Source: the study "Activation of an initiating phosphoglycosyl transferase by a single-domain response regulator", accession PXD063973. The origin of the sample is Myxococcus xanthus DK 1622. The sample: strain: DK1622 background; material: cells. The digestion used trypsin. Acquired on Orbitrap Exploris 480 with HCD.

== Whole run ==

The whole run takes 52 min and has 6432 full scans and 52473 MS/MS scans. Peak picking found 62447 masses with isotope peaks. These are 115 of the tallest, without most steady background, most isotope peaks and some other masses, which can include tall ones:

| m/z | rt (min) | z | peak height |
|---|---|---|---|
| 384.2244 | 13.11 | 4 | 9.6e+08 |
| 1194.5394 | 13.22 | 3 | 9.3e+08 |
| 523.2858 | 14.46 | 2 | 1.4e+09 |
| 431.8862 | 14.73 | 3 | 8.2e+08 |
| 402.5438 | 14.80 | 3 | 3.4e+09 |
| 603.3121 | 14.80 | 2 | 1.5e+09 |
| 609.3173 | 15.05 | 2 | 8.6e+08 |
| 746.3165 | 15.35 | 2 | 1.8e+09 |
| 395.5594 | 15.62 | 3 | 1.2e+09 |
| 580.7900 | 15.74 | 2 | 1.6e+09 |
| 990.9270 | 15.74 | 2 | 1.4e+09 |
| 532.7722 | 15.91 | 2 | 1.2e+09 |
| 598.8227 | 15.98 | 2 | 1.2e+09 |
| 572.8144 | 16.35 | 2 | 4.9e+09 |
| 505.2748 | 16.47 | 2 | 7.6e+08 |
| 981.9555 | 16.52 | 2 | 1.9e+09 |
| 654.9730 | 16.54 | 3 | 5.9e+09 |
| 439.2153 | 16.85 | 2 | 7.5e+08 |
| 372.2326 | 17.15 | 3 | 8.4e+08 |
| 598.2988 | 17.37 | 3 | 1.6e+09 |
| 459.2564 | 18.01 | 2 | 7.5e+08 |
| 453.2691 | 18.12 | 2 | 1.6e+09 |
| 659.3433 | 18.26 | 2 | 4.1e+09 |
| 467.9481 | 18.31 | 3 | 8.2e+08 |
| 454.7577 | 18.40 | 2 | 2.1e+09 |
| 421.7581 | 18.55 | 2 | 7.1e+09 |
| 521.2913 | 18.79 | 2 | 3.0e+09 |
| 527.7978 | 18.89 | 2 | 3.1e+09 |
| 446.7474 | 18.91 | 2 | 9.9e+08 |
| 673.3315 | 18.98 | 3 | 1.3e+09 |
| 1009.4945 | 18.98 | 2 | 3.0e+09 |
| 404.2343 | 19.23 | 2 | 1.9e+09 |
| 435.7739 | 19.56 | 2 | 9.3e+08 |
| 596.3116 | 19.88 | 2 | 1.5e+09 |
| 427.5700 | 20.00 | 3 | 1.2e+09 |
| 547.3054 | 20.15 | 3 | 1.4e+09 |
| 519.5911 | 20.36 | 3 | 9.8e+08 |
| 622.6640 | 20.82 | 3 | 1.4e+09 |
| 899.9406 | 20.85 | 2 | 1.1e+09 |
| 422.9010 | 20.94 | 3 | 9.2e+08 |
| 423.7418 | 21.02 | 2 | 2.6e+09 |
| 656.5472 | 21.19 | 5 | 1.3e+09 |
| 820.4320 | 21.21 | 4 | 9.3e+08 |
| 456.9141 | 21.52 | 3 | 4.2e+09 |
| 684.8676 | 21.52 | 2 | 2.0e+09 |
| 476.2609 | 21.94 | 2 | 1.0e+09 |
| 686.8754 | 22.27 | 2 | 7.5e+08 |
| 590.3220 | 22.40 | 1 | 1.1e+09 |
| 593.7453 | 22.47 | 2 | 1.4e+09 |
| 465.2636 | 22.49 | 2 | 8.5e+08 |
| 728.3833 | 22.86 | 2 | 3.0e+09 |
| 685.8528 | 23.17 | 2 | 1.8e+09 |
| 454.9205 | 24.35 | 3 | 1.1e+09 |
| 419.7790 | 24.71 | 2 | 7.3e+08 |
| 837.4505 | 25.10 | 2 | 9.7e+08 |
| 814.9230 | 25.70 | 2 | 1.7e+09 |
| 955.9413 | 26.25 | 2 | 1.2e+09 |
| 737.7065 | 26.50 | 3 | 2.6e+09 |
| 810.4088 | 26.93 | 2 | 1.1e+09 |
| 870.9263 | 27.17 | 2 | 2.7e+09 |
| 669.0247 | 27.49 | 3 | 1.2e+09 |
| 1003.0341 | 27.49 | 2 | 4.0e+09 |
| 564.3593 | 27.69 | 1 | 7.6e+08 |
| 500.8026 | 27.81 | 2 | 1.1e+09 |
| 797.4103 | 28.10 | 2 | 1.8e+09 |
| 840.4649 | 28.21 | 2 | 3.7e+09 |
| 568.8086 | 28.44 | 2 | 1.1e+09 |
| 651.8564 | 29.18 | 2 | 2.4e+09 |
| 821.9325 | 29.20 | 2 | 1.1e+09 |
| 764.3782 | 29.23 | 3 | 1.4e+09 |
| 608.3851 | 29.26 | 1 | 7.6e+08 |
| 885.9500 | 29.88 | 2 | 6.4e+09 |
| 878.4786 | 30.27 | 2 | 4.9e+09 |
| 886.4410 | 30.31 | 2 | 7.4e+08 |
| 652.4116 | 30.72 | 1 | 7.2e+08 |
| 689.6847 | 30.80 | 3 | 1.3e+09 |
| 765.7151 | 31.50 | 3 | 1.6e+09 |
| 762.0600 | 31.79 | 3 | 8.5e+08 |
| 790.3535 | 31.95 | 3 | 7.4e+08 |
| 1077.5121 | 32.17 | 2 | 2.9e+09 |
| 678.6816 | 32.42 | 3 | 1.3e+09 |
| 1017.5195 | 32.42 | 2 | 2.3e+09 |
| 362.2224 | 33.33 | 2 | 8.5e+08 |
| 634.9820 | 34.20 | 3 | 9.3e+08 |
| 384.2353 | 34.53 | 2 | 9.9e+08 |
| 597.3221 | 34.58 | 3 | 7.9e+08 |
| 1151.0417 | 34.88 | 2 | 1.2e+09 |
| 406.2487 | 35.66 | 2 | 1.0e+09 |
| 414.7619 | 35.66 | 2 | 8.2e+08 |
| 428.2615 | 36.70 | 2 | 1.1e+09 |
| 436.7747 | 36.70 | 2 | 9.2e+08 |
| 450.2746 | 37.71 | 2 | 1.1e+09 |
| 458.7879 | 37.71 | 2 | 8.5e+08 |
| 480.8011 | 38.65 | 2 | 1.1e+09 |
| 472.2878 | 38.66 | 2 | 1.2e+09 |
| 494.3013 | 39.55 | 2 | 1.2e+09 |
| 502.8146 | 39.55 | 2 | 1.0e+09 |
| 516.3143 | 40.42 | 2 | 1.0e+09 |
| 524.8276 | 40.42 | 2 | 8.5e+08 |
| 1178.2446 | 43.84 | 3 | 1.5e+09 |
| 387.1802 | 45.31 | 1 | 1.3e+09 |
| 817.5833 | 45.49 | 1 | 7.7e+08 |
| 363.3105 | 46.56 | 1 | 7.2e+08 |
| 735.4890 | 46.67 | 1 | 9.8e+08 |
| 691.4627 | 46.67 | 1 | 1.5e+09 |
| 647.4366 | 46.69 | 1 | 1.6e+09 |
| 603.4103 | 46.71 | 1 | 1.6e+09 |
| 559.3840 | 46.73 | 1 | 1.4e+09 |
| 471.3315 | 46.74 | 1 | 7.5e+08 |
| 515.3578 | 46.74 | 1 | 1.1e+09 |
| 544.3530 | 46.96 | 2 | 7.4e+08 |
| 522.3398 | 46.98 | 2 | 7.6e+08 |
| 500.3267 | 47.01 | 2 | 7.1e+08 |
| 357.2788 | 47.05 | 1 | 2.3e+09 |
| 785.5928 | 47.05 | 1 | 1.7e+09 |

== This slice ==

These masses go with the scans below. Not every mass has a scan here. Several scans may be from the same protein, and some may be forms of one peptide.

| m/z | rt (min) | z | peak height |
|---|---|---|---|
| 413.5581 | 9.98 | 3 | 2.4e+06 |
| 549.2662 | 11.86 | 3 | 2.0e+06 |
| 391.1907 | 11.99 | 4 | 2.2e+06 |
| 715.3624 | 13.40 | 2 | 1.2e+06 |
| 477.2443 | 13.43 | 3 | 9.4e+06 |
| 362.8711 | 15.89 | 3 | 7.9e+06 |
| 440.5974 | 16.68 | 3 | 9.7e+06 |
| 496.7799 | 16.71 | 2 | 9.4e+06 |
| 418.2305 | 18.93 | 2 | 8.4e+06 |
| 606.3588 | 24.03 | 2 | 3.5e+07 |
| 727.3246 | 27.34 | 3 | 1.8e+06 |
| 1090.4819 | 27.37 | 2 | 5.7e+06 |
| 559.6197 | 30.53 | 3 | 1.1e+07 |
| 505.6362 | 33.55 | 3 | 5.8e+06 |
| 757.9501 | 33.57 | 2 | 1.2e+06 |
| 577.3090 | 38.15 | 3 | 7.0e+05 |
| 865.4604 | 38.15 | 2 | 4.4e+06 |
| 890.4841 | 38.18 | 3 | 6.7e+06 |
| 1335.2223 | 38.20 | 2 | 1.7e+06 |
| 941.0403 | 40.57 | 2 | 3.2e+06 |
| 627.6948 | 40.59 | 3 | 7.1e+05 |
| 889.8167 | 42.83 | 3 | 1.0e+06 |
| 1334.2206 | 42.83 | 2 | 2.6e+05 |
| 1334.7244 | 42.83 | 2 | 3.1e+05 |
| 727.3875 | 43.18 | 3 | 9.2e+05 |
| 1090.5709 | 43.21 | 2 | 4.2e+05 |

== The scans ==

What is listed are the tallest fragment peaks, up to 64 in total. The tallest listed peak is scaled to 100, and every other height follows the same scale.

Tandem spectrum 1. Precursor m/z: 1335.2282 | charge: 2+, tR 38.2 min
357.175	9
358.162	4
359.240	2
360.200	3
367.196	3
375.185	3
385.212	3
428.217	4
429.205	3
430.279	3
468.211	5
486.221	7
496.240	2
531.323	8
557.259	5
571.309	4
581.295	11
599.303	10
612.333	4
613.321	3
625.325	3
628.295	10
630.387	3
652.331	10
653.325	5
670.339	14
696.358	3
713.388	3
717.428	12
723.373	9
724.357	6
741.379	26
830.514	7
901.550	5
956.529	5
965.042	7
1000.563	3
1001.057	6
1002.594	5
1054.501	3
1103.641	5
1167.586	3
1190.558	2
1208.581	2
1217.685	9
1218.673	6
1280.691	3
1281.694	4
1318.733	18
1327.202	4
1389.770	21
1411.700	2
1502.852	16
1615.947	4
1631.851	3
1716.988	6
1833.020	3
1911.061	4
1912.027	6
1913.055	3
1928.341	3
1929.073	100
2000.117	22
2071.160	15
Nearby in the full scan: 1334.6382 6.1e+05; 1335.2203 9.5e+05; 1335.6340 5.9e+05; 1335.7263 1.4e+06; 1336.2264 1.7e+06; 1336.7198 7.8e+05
Best hit: ELDQLAAPDTLLATNTTALSVTAIAR
Confidence in the match: 0.90
From: 3-hydroxyacyl-CoA dehydrogenase (MXAN_2179, Q1DAC1)
Peak annotations: y19 (1929.073), b7 (741.379), y20 (2000.117), y14 (1389.770), y13 (1318.733), y15 (1502.852), y21 (2071.160), b6 (670.339), y7 (717.428), b5-18 (581.295), b5 (599.303), b6-18 (652.331), b7-18 (723.373), int(LDQ) (357.175), y12 (1217.685), y5 (531.323), b4 (486.221), y19^2 (965.042), y8 (830.514), b7-17 (724.357), y19-17 (1912.027), y17 (1716.988), y20^2+i (1001.057), b4-18 (468.211), y10 (1002.594), b6-17 (653.325), y19-17^2 (956.529), y11 (1103.641), y9 (901.550), a5 (571.309), b12+i (1281.694), y16 (1615.947), int(DQLA) (428.217), y19-18 (1911.061), b3 (358.162), y20^2 (1000.563), b11 (1167.586), b12 (1280.691), y4 (430.279), b10 (1054.501), y6 (630.387), a7 (713.388), y3 (359.240)

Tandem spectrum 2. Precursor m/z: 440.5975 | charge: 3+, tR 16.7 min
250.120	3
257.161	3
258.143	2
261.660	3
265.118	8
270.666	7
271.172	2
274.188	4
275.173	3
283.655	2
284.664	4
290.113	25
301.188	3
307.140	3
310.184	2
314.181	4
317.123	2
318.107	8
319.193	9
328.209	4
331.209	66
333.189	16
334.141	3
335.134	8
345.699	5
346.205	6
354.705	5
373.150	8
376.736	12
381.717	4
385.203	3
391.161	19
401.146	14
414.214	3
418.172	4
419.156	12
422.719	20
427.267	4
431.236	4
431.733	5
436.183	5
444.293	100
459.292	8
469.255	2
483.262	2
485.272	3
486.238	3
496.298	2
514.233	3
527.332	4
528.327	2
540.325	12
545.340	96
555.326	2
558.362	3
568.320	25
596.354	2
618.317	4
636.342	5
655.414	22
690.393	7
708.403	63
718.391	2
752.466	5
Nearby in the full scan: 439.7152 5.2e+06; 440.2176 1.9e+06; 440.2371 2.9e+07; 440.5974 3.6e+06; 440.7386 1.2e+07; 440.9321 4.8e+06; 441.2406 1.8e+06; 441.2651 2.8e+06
Best hit: GTGRPVPPVLAQK
Confidence in the match: 0.99
From: 3-hydroxyacyl-CoA dehydrogenase (MXAN_2179, Q1DAC1)
Peak annotations: b6 (568.320), y6 (655.414), b7^2 (333.189), a6 (540.325), y7^2 (376.736), y4 (459.292), y3 (346.205), y7 (752.466), b6^2 (284.664), b8^2 (381.717), y6^2 (328.209), y5 (558.362), y2-18 (257.161), y2 (275.173), y2-17 (258.143), b5 (469.255), y5-17^2 (271.172)
Probably co-isolated: GNYTLGVR (2+), giving y2 (274.188), y3 (331.209), b3 (335.134), b4 (436.183), y4 (444.293), y5 (545.340), y6 (708.403)

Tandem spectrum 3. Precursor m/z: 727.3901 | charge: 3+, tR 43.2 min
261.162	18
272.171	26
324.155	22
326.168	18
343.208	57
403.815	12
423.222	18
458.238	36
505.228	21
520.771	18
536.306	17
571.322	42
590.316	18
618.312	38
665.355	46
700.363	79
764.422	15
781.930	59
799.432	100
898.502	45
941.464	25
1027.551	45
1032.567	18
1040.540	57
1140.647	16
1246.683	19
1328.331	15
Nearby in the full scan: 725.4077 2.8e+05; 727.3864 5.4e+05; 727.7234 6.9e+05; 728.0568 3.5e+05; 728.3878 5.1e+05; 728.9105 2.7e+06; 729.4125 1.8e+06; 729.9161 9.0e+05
Best hit: FLEDLPPEVIEVVELDAPR
Confidence in the match: 0.99
From: DNA 3'-5' helicase (MXAN_1992, Q1DAU6)
Peak annotations: y7 (799.432), y6 (700.363), y14^2 (781.930), b9 (1040.540), y3 (343.208), int(PPEVIE) (665.355), y8 (898.502), y9 (1027.551), y5 (571.322), b5 (618.312), y4 (458.238), y2 (272.171), b8 (941.464), int(PPE) (324.155), b4 (505.228), a5 (590.316), b2 (261.162), int(DLPP) (423.222), int(PPEVI) (536.306), y10 (1140.647)

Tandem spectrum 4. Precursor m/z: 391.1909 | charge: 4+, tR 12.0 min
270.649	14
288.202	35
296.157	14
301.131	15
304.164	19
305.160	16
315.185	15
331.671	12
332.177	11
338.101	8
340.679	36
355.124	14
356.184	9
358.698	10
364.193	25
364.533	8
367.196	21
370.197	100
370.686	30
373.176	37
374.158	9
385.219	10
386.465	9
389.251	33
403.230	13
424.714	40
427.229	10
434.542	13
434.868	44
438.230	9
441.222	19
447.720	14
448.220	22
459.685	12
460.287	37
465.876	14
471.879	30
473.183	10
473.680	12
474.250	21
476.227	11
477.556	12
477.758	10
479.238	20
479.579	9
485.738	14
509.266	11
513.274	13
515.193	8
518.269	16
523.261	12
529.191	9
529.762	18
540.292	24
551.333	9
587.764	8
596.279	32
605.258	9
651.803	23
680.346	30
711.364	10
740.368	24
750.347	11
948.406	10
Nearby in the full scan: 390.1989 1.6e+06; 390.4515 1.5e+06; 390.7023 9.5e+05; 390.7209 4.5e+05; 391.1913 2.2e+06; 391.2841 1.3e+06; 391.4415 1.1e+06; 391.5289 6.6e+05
Best hit: LEQDEVHC[Carbamidomethyl]GHLPK
Confidence in the match: 0.90
From: Haem-binding uptake Tiki superfamily ChaN domain-containing protein (MXAN_5515, Q1D115)
Peak annotations: y7^2 (424.714), y10^2 (596.279), y11-17^2 (651.803), y8^2 (474.250), y9-18^2 (529.762), y6 (711.364), y5 (551.333), y6^2 (356.184), y10-17^2 (587.764)

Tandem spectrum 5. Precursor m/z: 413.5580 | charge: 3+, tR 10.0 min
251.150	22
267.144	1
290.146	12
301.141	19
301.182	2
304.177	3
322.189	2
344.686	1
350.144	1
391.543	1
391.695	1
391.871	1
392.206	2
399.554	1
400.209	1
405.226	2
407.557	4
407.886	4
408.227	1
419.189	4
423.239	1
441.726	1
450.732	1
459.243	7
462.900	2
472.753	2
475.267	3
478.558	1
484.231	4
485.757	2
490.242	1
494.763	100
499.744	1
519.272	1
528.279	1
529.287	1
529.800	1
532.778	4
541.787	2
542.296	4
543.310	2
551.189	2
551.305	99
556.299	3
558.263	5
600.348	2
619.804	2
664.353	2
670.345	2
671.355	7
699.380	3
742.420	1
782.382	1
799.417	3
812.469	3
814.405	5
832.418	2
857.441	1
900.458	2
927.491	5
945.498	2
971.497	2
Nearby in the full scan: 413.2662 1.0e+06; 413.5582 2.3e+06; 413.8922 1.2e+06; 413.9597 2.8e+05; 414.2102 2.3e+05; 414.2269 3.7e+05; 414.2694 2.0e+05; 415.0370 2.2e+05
Best hit: HLATQLREDR
Confidence in the match: 0.99
From: 3-hydroxyacyl-CoA dehydrogenase (MXAN_2179, Q1DAC1)
Peak annotations: y8^2 (494.763), b2 (251.150), y2 (290.146), y7^2 (459.243), y5-17 (671.355), y4-17 (558.263), y9-18^2 (542.296), y3 (419.189), parent-17^3 (407.886), b9^2 (532.778), parent-18^3 (407.557), y6-17 (799.417), b8^2 (475.267), b3-18 (304.177), y7-17 (900.458), y8-18^2 (485.757), y8-17 (971.497), b4-18 (405.226), b3 (322.189), y6-17^2 (400.209), y7-17^2 (450.732), b4 (423.239), y5^2 (344.686), b5-18^2 (267.144)

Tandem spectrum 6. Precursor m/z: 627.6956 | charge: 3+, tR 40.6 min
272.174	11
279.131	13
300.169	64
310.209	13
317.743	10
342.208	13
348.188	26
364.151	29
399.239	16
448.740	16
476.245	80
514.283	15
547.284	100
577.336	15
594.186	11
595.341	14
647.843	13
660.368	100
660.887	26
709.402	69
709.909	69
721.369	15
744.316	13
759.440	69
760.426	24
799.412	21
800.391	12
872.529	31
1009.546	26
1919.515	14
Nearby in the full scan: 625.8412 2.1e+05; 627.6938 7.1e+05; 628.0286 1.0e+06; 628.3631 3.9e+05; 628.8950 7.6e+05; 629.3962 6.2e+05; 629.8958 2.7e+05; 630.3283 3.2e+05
Best hit: EAVVTLEGPLLVLAGAGSGK
Confidence in the match: 0.45
Lower-ranked matches: EAVVTIEGPLLVLAGAGSGK, probability 0.45
These differ only by I and L, which have the same mass.
From: DNA 3'-5' helicase (MXAN_1992, Q1DAU6)
Peak annotations under the best match: y8 (660.368), y7 (547.284), y6 (476.245), y9 (759.440), y10 (872.529), b10 (1009.546), y4 (348.188), b8 (799.412), b6-18 (595.341)

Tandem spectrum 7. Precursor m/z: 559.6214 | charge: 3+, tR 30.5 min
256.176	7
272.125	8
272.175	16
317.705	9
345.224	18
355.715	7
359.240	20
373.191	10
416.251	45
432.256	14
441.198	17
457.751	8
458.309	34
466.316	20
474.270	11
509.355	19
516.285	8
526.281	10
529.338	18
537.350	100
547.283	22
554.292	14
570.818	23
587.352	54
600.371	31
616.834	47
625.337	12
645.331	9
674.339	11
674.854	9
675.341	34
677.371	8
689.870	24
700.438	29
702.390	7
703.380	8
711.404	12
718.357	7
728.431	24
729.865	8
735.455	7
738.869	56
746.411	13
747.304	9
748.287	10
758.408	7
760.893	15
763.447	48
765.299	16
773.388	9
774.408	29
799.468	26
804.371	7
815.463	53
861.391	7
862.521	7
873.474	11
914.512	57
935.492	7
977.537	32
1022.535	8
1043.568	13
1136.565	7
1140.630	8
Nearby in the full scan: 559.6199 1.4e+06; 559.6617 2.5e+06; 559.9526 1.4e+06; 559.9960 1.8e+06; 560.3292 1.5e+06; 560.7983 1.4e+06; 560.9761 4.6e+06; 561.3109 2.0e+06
Best hit: GVDGVLNSLENFEKR
Confidence in the match: 0.90
Lower-ranked matches: NSEFTDALAQALPTAK, probability 0.05
More than one peptide fits the precursor and some of the fragments.
From: DNA 3'-5' helicase (MXAN_1992, Q1DAU6)
Peak annotations under the best match: y13^2 (760.893), y3 (432.256), y10^2 (625.337), y11^2 (674.854), b3 (272.125), y12^2 (703.380), y8 (1022.535), y9 (1136.565), y7 (935.492)
Probably co-isolated: RVPLAPEVDLEVIAR (3+), giving b2 (256.176), y3 (359.240), y4 (458.309), b4 (466.316), b5 (537.350), y5 (587.352), y6 (700.438), b7 (763.447), y7 (815.463), b8 (862.521), y10 (1140.630)

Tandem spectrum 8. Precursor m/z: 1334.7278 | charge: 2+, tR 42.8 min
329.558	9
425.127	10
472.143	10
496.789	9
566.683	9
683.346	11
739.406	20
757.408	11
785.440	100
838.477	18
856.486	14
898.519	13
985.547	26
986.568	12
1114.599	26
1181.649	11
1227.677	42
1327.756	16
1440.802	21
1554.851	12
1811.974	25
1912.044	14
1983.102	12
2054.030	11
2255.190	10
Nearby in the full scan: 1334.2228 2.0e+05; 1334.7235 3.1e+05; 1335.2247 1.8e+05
Best hit: TTVLAEAAVEQDLVIESIPEDLALK at M+1
Confidence in the match: 0.90
From: 3-hydroxyacyl-CoA dehydrogenase (MXAN_2179, Q1DAC1)
Peak annotations: y7 (785.440), y11 (1227.677), y9 (985.547), y10 (1114.599), y16 (1811.974), b8-18 (739.406), b9-18 (838.477), b9 (856.486), y8 (898.519), y14 (1554.851), b8 (757.408)

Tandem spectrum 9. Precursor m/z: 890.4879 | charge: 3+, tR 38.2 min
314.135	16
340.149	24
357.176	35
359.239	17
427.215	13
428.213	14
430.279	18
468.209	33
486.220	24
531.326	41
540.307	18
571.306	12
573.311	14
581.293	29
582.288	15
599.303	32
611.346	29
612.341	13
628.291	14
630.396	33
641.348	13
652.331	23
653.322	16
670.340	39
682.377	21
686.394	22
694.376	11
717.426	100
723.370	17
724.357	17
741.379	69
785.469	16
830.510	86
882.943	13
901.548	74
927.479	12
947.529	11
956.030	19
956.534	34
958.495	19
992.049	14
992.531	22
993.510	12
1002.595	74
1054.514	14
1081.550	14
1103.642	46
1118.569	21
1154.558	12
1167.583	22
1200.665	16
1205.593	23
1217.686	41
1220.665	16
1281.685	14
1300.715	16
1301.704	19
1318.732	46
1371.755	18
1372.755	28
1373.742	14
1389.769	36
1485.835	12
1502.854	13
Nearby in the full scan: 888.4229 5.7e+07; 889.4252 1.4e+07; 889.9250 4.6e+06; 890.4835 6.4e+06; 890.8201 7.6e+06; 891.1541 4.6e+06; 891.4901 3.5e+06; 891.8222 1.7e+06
The same neutral mass as scan 1, at another charge and at about the same time. Recurring here: that scan's y8, y9, y10, y11, y12, y13, y14 and y15.
Best hit: ELDQLAAPDTLLATNTTALSVTAIAR
Confidence in the match: 0.90
From: 3-hydroxyacyl-CoA dehydrogenase (MXAN_2179, Q1DAC1)
Peak annotations: y7 (717.426), y8 (830.510), y9 (901.548), y10 (1002.595), b7 (741.379), y13 (1318.732), y11 (1103.642), y5 (531.326), y12 (1217.686), b6 (670.340), y14 (1389.769), int(LDQ) (357.176), y19-18^2+i (956.534), y6 (630.396), b4-18 (468.209), b5 (599.303), b5-18 (581.293), y14-17 (1372.755), b4 (486.220), b3-18 (340.149), b6-18 (652.331), b11 (1167.583), y19-18^2 (956.030), y13-17 (1301.704), y4 (430.279), int(PDTLL) (540.307), y14-18 (1371.755), y3 (359.239), b7-17 (724.357), b7-18 (723.370), y12-17 (1200.665), y13-18 (1300.715), int(PDT) (314.135), int(DQLA) (428.213), y20-17^2 (992.049), b10 (1054.514), y15 (1502.854), y15-17 (1485.835), a5 (571.306)

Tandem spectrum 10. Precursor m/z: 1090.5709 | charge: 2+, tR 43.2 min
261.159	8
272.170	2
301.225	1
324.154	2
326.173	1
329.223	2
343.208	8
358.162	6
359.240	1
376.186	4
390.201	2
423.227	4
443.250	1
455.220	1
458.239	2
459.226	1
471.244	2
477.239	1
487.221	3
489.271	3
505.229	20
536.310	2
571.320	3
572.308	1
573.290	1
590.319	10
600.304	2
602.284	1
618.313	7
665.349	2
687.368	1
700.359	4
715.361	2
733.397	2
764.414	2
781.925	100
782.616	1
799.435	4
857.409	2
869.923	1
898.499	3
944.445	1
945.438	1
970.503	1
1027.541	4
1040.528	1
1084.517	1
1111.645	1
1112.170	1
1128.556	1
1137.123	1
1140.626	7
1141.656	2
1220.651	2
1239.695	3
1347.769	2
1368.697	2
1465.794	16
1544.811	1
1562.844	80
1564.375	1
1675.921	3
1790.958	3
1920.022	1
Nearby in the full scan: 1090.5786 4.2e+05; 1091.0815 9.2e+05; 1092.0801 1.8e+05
Same neutral mass as scan 3, at another charge and at about the same time. Shared peaks include scan 3's y4, y5, y6, y7, y8, y9, y10 and y14^2.
Best hit: FLEDLPPEVIEVVELDAPR
Confidence in the match: 0.90
From: DNA 3'-5' helicase (MXAN_1992, Q1DAU6)
Peak annotations: y14^2 (781.925), y14 (1562.844), b4 (505.229), y13 (1465.794), a5 (590.319), y3 (343.208), b2 (261.159), y10 (1140.626), b5 (618.313), int(LED) (358.162), y6 (700.359), y7 (799.435), y9 (1027.541), int(DLPP) (423.227), b4-18 (487.221), y11 (1239.695), y5 (571.320), y15 (1675.921), y16 (1790.958), y8 (898.499), b3 (390.201), y4 (458.239), b6 (715.361), int(LEDL) (471.244), int(PPEVI) (536.310), y13^2 (733.397), int(PPEVIE) (665.349), b5-18 (600.304), int(PPE) (324.154), y2 (272.170), b9 (1040.528), a6 (687.368), int(DLP) (326.173)

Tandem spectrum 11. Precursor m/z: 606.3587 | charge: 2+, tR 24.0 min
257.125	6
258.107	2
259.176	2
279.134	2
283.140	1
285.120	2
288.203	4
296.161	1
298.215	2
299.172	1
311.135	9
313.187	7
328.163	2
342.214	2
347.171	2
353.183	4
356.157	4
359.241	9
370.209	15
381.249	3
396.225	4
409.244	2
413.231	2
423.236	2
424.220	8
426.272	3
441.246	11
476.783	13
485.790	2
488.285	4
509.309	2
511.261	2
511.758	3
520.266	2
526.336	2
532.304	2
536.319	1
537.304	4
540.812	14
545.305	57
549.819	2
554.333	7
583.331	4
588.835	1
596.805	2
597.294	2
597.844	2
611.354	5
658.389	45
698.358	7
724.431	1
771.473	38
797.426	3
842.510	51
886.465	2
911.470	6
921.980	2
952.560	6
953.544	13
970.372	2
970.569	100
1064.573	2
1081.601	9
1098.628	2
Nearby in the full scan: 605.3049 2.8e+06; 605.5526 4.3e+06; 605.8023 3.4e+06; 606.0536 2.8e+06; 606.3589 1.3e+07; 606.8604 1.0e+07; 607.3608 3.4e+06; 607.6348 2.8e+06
Best hit: LQQALIGEAIR
Confidence in the match: 0.99
From: 3-hydroxyacyl-CoA dehydrogenase (MXAN_2179, Q1DAC1)
Peak annotations: y9 (970.569), y5 (545.305), y8 (842.510), y6 (658.389), y7 (771.473), b3 (370.209), y10-18^2 (540.812), y9-18^2 (476.783), y9-17 (953.544), b4 (441.246), y10-17 (1081.601), y3 (359.241), b4-17 (424.220), b5 (554.333), int(QAL) (313.187), int(QQ) (257.125), y9-18 (952.560), y4 (488.285), b3-17 (353.183), b5-17 (537.304), y2 (288.203), int(QALI) (426.272), int(QQA) (328.163), a5 (526.336), parent-17^2 (597.844), int(GEA) (258.107), y10^2 (549.819), y9^2 (485.790), int(ALI) (298.215), b4-18 (423.236), y10 (1098.628), a3 (342.214), b7 (724.431), b5-18 (536.319)

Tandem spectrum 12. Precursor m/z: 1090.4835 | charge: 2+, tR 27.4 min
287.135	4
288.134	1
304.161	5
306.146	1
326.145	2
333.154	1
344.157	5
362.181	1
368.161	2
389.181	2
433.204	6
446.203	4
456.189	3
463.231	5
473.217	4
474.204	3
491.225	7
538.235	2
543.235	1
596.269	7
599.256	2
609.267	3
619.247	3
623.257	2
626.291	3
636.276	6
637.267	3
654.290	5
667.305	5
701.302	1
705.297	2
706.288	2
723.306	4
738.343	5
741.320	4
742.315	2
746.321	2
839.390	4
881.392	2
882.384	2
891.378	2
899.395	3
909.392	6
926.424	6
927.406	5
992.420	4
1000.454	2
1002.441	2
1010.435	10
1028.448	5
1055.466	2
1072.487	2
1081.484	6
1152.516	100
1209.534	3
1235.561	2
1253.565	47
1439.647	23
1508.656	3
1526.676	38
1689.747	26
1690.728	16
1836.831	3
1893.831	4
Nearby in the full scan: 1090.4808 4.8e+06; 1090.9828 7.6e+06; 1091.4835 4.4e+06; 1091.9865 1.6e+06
Best hit: TGQGFYSWTPESTAAYEER
Confidence in the match: 0.99
From: 3-hydroxyacyl-CoA dehydrogenase (MXAN_2179, Q1DAC1)
Peak annotations: y10 (1152.516), y11 (1253.565), y13 (1526.676), y14 (1689.747), y12 (1439.647), b9-18 (1010.435), y4 (596.269), b5 (491.225), y8 (926.424), b8-18 (909.392), b6-18 (636.276), parent-18^2 (1081.484), y3 (433.204), b9 (1028.448), b6 (654.290), a5 (463.231), y6 (738.343), y5 (667.305), y2 (304.161), b8 (927.406), b4 (344.157), b5-18 (473.217), y16 (1893.831), b3 (287.135), y7 (839.390), b7 (741.320), b7-18 (723.306), b5-17 (474.204), b6-17 (637.267), y13-18 (1508.656), a6 (626.291), y9 (1055.466), int(GFY) (368.161), y17-18^2 (1002.441), a9 (1000.454), y11-18 (1235.561), b4-18 (326.145), int(QGF) (333.154), int(AAY) (306.146), int(WT) (288.134)

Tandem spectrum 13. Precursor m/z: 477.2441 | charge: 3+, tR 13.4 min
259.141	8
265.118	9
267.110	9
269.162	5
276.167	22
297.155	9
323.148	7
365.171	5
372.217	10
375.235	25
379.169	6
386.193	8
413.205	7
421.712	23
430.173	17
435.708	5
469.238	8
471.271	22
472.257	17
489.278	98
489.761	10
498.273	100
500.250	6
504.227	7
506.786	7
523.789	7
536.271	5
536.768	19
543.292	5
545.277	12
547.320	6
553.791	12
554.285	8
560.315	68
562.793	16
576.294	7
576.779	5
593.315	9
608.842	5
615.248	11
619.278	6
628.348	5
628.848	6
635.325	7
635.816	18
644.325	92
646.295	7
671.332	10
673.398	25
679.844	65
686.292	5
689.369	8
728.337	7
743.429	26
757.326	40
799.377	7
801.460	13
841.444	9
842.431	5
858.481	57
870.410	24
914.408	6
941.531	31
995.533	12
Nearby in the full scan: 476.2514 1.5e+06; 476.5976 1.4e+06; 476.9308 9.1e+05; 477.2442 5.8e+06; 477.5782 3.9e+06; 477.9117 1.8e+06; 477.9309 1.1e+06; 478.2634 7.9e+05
Best hit: AAYEHGQLANVTR
Confidence in the match: 0.99
From: DNA 3'-5' helicase (MXAN_1992, Q1DAU6)
Peak annotations: y9^2 (498.273), y4 (489.278), y11^2 (644.325), y5 (560.315), y12^2 (679.844), y8 (858.481), b7 (757.326), y6 (673.398), y3 (375.235), b8 (870.410), y4-18 (471.271), y2 (276.167), y11-17^2 (635.816), int(YEH) (430.173), y10^2 (562.793), y7 (801.460), y9 (995.533), y10-18^2 (553.791), y9-17^2 (489.761), y12-17^2 (671.332), int(EH) (267.110), y8-17 (841.444), y2-17 (259.141), y10-17^2 (554.285), int(HGQ) (323.148), y11-18^2 (635.325), b7^2 (379.169), y5-17 (543.292), b8^2 (435.708)

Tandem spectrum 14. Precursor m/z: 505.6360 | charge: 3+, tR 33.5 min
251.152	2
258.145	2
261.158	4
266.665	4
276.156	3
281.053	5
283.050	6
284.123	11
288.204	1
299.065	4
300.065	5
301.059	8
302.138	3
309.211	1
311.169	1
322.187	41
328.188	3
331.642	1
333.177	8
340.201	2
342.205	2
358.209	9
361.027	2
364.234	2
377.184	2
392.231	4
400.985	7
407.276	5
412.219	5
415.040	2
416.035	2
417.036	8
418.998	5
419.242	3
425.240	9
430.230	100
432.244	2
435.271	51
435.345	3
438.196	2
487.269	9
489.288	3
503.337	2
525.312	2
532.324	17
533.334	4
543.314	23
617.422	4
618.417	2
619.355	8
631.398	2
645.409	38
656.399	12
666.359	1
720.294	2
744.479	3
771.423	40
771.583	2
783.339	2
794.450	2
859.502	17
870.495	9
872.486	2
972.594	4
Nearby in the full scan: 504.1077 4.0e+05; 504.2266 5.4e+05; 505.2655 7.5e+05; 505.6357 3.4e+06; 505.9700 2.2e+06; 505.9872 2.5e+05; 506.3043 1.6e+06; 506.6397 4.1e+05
Best hit: AHLIPLVDIIPGEK
Confidence in the match: 0.99
From: 3-hydroxyacyl-CoA dehydrogenase (MXAN_2179, Q1DAC1)
Peak annotations: y4 (430.230), b4 (435.271), b3 (322.187), y7 (771.423), b6 (645.409), y5 (543.314), b5 (532.324), b8 (859.502), y6 (656.399), int(PGE) (284.123), int(PLVD) (425.240), y8 (870.495), y3 (333.177), y4-18 (412.219), a4 (407.276), b5^2 (266.665), b9 (972.594), b7 (744.479), int(LVD) (328.188), y2 (276.156), y2-18 (258.145), int(DII) (342.205), int(HLI) (364.234), int(HL) (251.152)

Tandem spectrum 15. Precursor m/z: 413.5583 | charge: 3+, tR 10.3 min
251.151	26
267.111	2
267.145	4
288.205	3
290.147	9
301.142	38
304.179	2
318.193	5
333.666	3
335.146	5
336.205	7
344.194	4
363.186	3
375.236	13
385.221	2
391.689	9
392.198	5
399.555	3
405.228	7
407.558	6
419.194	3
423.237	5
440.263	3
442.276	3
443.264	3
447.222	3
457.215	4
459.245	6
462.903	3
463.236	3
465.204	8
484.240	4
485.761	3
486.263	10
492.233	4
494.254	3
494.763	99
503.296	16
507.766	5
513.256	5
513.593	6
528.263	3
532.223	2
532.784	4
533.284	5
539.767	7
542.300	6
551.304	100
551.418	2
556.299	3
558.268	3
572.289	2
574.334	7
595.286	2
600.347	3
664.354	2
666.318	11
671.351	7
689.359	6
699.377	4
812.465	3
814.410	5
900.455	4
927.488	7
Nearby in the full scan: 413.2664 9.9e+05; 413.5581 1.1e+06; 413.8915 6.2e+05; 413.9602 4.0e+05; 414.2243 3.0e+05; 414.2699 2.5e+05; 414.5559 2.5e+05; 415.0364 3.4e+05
The same precursor as scan 5 and at about the same time. Recurring here: scan 5's b2, b4, b9^2, y2, y3, y7^2 and y8^2.
Best hit: HLATQLREDR
Confidence in the match: 0.99
From: 3-hydroxyacyl-CoA dehydrogenase (MXAN_2179, Q1DAC1)
Peak annotations: b5 (551.304), y8^2 (494.763), b2 (251.151), y2 (290.147), b4-18 (405.228), y5-17 (671.351), y7^2 (459.245), parent-18^3 (407.558), y9-18^2 (542.300), b4 (423.237), b5-18 (533.284), b5-18^2 (267.145), b9^2 (532.784), y7-17 (900.455), y3 (419.194), y4-17 (558.268), y8-18^2 (485.761), b3-18 (304.179)

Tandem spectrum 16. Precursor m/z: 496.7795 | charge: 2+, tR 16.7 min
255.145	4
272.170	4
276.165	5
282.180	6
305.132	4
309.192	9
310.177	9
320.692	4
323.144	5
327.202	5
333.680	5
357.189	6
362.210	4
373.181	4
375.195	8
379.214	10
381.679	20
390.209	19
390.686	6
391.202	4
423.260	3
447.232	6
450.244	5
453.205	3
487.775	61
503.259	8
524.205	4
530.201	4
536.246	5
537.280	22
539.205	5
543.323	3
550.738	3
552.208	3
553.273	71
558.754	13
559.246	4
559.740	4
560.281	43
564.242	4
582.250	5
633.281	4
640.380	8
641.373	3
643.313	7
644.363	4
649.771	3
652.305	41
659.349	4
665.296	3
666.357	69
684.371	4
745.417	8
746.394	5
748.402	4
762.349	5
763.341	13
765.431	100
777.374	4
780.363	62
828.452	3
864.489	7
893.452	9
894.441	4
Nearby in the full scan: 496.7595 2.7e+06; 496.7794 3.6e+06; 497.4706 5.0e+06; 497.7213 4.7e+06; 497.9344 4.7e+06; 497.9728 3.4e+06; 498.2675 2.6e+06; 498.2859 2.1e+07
Best hit: QVVLYNTR
Confidence in the match: 0.99
From: 3-hydroxyacyl-CoA dehydrogenase (MXAN_2179, Q1DAC1)
Peak annotations: y6 (765.431), y4 (553.273), y5 (666.357), parent-18^2 (487.775), y3 (390.209), b3-18 (309.192), b3-17 (310.177), y7 (864.489), b3 (327.202), y2 (276.165), y5^2 (333.680), y4-17 (536.246), y3-17 (373.181), y6-17 (748.402), b4-17 (423.260)
Probably co-isolated: VLQDSAFGR (2+), giving y4 (450.244), y5 (537.280), y6 (652.305), y7 (780.363), y8 (893.452)

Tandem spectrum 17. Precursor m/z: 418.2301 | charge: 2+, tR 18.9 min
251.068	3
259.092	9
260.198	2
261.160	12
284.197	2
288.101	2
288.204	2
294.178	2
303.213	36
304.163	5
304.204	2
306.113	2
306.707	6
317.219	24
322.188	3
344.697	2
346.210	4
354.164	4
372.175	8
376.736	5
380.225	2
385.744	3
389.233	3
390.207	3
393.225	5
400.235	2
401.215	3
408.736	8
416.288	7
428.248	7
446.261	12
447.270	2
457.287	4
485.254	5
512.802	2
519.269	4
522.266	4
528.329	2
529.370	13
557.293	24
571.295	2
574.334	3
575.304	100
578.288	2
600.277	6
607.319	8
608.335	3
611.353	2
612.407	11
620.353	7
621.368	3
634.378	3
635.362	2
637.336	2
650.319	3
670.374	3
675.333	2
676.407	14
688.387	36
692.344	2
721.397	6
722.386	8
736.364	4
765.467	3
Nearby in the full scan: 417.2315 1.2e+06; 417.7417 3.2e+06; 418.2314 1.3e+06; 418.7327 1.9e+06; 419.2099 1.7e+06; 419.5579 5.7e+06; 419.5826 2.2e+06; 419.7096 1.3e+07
Best hit: FIEELGK
Confidence in the match: 0.65
Lower-ranked matches: FLEELGK, probability 0.30
These differ only by I and L, which have the same mass.
From: 3-hydroxyacyl-CoA dehydrogenase (MXAN_2179, Q1DAC1)
Peak annotations under the best match: y5 (575.304), y6 (688.387), y5-18 (557.293), y3 (317.219), y4 (446.261), b2 (261.160), int(EE) (259.092), int(IEE) (372.175), y4-18 (428.248), int(IEE-18) (354.164), y6-18 (670.374), y6^2 (344.697)

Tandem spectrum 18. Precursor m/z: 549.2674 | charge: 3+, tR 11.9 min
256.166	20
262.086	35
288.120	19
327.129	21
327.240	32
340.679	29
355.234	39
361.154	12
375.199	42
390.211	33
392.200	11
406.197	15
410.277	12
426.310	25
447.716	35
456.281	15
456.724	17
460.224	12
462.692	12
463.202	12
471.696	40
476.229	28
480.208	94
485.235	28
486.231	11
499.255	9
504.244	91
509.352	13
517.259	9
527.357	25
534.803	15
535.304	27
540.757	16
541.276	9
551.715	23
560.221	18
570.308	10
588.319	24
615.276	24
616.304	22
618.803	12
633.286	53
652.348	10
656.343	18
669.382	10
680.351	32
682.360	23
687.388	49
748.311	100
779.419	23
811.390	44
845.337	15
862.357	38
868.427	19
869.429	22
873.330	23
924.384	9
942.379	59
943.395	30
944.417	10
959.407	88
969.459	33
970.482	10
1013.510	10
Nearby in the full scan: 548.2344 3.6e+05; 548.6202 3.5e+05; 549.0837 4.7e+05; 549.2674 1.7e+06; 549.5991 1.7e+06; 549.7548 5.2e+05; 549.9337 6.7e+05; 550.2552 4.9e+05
Best hit: VKVVTC[Carbamidomethyl]PNDEEEAR
Confidence in the match: 0.99
From: DNA 3'-5' helicase (MXAN_1992, Q1DAU6)
Peak annotations: y6 (748.311), y8^2 (480.208), y4 (504.244), y8 (959.407), y8-17 (942.379), y5 (633.286), b6 (687.388), y3 (375.199), y8-17^2 (471.696), y7 (862.357), int(TC[Carbamidomethyl]) (262.086), b3 (327.240), b4 (426.310), b5 (527.357), y5-18 (615.276), y9-17^2 (551.715), int(PND) (327.129), y9^2 (560.221), y7-17 (845.337), b5-18 (509.352), int(VTC[Carbamidomethyl]) (361.154), int(VVTC[Carbamidomethyl]) (460.224), y4-18 (486.231), b9 (1013.510), b6-18 (669.382)

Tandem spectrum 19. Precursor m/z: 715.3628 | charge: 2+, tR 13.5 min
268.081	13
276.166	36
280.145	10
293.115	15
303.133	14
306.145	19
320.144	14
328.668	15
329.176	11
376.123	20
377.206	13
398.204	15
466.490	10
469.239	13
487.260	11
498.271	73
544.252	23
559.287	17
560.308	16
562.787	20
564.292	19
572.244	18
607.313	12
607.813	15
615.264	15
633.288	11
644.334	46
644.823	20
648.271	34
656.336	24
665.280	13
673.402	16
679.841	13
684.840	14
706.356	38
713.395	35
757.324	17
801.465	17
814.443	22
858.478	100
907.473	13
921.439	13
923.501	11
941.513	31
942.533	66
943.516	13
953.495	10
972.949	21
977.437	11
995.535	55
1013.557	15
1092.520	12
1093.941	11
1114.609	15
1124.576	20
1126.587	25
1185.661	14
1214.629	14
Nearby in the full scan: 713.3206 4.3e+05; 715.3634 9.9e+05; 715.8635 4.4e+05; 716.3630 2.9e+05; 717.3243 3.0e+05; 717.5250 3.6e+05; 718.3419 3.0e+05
The same neutral mass as scan 13, at another charge and at about the same time. Shared peaks include that scan's y5, y6, y7, y8, y9, y9^2, y10^2 and y12^2.
Best hit: AAYEHGQLANVTR
Confidence in the match: 0.99
From: DNA 3'-5' helicase (MXAN_1992, Q1DAU6)
Peak annotations: y8 (858.478), y9^2 (498.271), y9 (995.535), parent-18^2 (706.356), y2 (276.166), a5 (544.252), y10 (1124.576), y10^2 (562.787), b3 (306.145), b5 (572.244), b7 (757.324), y7 (801.465), y5 (560.308), y6 (673.402), int(YE) (293.115), y12^2 (679.841)

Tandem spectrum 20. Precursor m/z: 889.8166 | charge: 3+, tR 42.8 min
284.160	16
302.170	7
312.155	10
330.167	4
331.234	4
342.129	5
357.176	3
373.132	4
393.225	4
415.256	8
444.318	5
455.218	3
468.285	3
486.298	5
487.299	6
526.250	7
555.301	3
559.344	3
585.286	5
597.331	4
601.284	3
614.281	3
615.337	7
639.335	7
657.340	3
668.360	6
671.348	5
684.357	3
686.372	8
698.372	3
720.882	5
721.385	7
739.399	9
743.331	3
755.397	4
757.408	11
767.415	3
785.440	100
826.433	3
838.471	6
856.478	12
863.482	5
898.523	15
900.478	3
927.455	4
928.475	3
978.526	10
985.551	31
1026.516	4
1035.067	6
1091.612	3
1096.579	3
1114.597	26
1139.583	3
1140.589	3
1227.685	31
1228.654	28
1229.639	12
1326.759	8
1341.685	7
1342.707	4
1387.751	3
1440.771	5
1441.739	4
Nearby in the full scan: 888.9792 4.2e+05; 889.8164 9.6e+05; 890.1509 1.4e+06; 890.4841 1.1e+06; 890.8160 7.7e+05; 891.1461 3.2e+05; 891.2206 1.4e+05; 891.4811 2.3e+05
Best hit: TTVLAEAAVEQDLVIESIPEDLALK
Confidence in the match: 0.99
From: 3-hydroxyacyl-CoA dehydrogenase (MXAN_2179, Q1DAC1)
Peak annotations: y7 (785.440), y9 (985.551), y11 (1227.685), y10 (1114.597), b3-18 (284.160), y8 (898.523), b9 (856.478), b8 (757.408), int(IES-18) (312.155), b8-18 (739.399), y12 (1326.759), b7 (686.372), b4 (415.256), b13 (1341.685), int(PEDLA) (526.250), b3 (302.170), int(PEDLAL) (639.335), b6 (615.337), b7-18 (668.360), b9-18 (838.471), b14 (1440.771), b5 (486.298), int(PED) (342.129), y4 (444.318), y7^2 (393.225), y3 (331.234), b6-18 (597.331), int(IES) (330.167), y5 (559.344), b5-18 (468.285), int(VEQ) (357.176), y10-18 (1096.579)

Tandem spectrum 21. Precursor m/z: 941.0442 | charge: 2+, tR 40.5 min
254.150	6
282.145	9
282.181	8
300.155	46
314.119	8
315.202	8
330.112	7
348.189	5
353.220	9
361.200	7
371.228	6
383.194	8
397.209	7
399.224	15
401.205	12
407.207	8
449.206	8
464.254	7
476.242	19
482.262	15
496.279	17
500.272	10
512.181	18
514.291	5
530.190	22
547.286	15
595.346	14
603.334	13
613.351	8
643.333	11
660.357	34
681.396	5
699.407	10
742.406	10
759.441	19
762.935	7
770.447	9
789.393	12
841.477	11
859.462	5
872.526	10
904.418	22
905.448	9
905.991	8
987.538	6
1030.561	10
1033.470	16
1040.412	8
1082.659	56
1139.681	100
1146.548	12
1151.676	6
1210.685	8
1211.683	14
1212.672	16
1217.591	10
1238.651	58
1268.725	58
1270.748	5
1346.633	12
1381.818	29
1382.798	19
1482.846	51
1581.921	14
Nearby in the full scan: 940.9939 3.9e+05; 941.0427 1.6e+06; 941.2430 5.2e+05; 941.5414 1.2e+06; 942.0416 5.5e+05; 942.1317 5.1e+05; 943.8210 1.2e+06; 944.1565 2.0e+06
Best hit: EAVVTLEGPLLVLAGAGSGK
Confidence in the match: 0.45
Lower-ranked matches: EAVVTIEGPLLVLAGAGSGK, probability 0.45
These differ only by I and L, which have the same mass.
From: DNA 3'-5' helicase (MXAN_1992, Q1DAU6)
Peak annotations under the best match: y13 (1139.681), y14 (1268.725), y12 (1082.659), y16 (1482.846), b3 (300.155), y8 (660.357), y15 (1381.818), y6 (476.242), y9 (759.441), b4 (399.224), y7 (547.286), b5-18 (482.262), b6-18 (595.346), y17 (1581.921), int(TLEG) (401.205), y8-17 (643.333), b5 (500.272), b7 (742.406), y10 (872.526), b3-18 (282.145), b6 (613.351), int(LEGP) (397.209), a4 (371.228), y4 (348.189)

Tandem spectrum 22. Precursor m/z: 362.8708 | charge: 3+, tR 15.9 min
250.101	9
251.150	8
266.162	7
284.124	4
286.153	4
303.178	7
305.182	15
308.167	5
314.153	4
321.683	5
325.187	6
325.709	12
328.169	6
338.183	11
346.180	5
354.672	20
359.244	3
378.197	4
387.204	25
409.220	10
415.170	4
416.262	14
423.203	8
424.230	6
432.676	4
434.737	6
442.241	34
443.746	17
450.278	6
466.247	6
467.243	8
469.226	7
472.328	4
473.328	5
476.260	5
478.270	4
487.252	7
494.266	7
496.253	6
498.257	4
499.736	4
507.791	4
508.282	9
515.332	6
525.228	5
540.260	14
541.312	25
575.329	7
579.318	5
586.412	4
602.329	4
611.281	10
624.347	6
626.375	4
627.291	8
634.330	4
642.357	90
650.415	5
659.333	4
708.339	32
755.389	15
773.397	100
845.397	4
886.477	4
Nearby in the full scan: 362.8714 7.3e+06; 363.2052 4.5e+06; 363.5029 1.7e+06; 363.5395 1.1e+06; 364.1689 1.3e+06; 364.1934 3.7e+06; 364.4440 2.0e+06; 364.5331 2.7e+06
Best hit: VTLMTVHASK
Confidence in the match: 0.99
From: DNA 3'-5' helicase (MXAN_1992, Q1DAU6)
Peak annotations: y7 (773.397), y6 (642.357), y4 (442.241), y5 (541.312), y7^2 (387.204), y8^2 (443.746), y3 (305.182), y7-18 (755.389), int(TVH) (338.183), int(TVHA) (409.220), int(MTVH) (469.226), y9^2 (494.266), y6-18 (624.347), y4-18 (424.230), y8-18^2 (434.737), int(TLM-18) (328.169), int(TLM) (346.180), y6^2 (321.683), y7-18^2 (378.197), y8 (886.477)

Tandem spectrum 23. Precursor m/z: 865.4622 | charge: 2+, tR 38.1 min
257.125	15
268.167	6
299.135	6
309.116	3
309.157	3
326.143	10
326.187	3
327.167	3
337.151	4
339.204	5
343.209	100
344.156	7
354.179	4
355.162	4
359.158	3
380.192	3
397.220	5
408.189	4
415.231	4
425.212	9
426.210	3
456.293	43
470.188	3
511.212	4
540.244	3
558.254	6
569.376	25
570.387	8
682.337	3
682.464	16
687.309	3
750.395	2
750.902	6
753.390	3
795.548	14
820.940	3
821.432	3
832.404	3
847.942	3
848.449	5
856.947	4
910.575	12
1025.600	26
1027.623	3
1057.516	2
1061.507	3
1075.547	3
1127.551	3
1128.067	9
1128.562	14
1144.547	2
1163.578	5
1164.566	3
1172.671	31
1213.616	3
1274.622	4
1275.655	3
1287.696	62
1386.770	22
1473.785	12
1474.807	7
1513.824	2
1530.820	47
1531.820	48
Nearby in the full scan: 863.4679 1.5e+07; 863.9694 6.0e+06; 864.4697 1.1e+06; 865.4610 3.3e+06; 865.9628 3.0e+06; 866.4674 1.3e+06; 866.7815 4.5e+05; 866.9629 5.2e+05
Best hit: AQGSVDFDDLLLLPAR
Confidence in the match: 0.99
From: DNA 3'-5' helicase (MXAN_1992, Q1DAU6)
Peak annotations: y3 (343.209), y11 (1287.696), y14+i (1531.820), y14 (1530.820), y4 (456.293), y10 (1172.671), y9 (1025.600), y5 (569.376), y12 (1386.770), y6 (682.464), b3 (257.125), y7 (795.548), y8 (910.575), y13 (1473.785), b4-18 (326.143), b5-18 (425.212), b4 (344.156), b6 (558.254), parent-17^2 (856.947), b12 (1274.622), y15-17^2 (821.432), int(GSVD) (359.158), y3-17 (326.187), b7-18 (687.309), y15-18^2 (820.940), b6-18 (540.244)

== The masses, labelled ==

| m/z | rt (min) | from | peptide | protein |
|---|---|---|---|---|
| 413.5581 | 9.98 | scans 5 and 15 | HLATQLREDR | 3-hydroxyacyl-CoA dehydrogenase (Q1DAC1) |
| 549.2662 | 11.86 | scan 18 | VKVVTC[Carbamidomethyl]PNDEEEAR | DNA 3'-5' helicase (Q1DAU6) |
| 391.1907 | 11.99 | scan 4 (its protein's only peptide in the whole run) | LEQDEVHC[Carbamidomethyl]GHLPK | Haem-binding uptake Tiki superfamily ChaN domain-containing protein (Q1D115) (rests on one peptide) |
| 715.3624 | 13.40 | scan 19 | AAYEHGQLANVTR | DNA 3'-5' helicase (Q1DAU6) |
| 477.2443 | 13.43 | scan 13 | AAYEHGQLANVTR | DNA 3'-5' helicase (Q1DAU6) |
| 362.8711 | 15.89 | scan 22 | VTLMTVHASK | DNA 3'-5' helicase (Q1DAU6) |
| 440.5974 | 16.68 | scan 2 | GTGRPVPPVLAQK | 3-hydroxyacyl-CoA dehydrogenase (Q1DAC1) |
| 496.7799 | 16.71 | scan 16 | QVVLYNTR | 3-hydroxyacyl-CoA dehydrogenase (Q1DAC1) |
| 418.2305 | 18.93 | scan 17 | FIEELGK (I or L uncertain) | 3-hydroxyacyl-CoA dehydrogenase (Q1DAC1) |
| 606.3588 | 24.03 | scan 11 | LQQALIGEAIR | 3-hydroxyacyl-CoA dehydrogenase (Q1DAC1) |
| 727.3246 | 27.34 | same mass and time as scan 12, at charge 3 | TGQGFYSWTPESTAAYEER | 3-hydroxyacyl-CoA dehydrogenase (Q1DAC1) |
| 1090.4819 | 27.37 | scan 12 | TGQGFYSWTPESTAAYEER | 3-hydroxyacyl-CoA dehydrogenase (Q1DAC1) |
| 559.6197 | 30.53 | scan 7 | GVDGVLNSLENFEKR | DNA 3'-5' helicase (Q1DAU6) |
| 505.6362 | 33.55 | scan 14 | AHLIPLVDIIPGEK | 3-hydroxyacyl-CoA dehydrogenase (Q1DAC1) |
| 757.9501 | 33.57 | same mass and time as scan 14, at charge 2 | AHLIPLVDIIPGEK | 3-hydroxyacyl-CoA dehydrogenase (Q1DAC1) |
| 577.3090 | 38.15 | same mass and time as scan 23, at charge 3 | AQGSVDFDDLLLLPAR | DNA 3'-5' helicase (Q1DAU6) |
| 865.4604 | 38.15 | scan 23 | AQGSVDFDDLLLLPAR | DNA 3'-5' helicase (Q1DAU6) |
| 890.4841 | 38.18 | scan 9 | ELDQLAAPDTLLATNTTALSVTAIAR | 3-hydroxyacyl-CoA dehydrogenase (Q1DAC1) |
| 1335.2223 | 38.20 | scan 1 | ELDQLAAPDTLLATNTTALSVTAIAR | 3-hydroxyacyl-CoA dehydrogenase (Q1DAC1) |
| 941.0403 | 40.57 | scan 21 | EAVVTLEGPLLVLAGAGSGK (I or L uncertain) | DNA 3'-5' helicase (Q1DAU6) |
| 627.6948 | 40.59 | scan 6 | EAVVTLEGPLLVLAGAGSGK (I or L uncertain) | DNA 3'-5' helicase (Q1DAU6) |
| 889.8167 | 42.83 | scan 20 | TTVLAEAAVEQDLVIESIPEDLALK | 3-hydroxyacyl-CoA dehydrogenase (Q1DAC1) |
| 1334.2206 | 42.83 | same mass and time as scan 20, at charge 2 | TTVLAEAAVEQDLVIESIPEDLALK | 3-hydroxyacyl-CoA dehydrogenase (Q1DAC1) |
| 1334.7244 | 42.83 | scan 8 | TTVLAEAAVEQDLVIESIPEDLALK at M+1 | 3-hydroxyacyl-CoA dehydrogenase (Q1DAC1) |
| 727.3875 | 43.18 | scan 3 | FLEDLPPEVIEVVELDAPR | DNA 3'-5' helicase (Q1DAU6) |
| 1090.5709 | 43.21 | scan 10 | FLEDLPPEVIEVVELDAPR | DNA 3'-5' helicase (Q1DAU6) |

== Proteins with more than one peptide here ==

- Scans 1, 2, 5, 8, 9, 11, 12, 14, 15, 16, 17 and 20: 9 peptides of 3-hydroxyacyl-CoA dehydrogenase (MXAN_2179, Q1DAC1). These scans cover residues 31-38, 77-101, 107-132, 149-162, 174-180, 197-207, 254-266, 276-294 and 298-307 of its 321 residues.
- Scans 3, 6, 7, 10, 13, 18, 19, 21, 22 and 23: 7 peptides of DNA 3'-5' helicase (MXAN_1992, Q1DAU6). These scans cover residues 12-31, 182-197, 317-330, 469-481, 509-523, 555-564 and 633-651 of its 691 residues.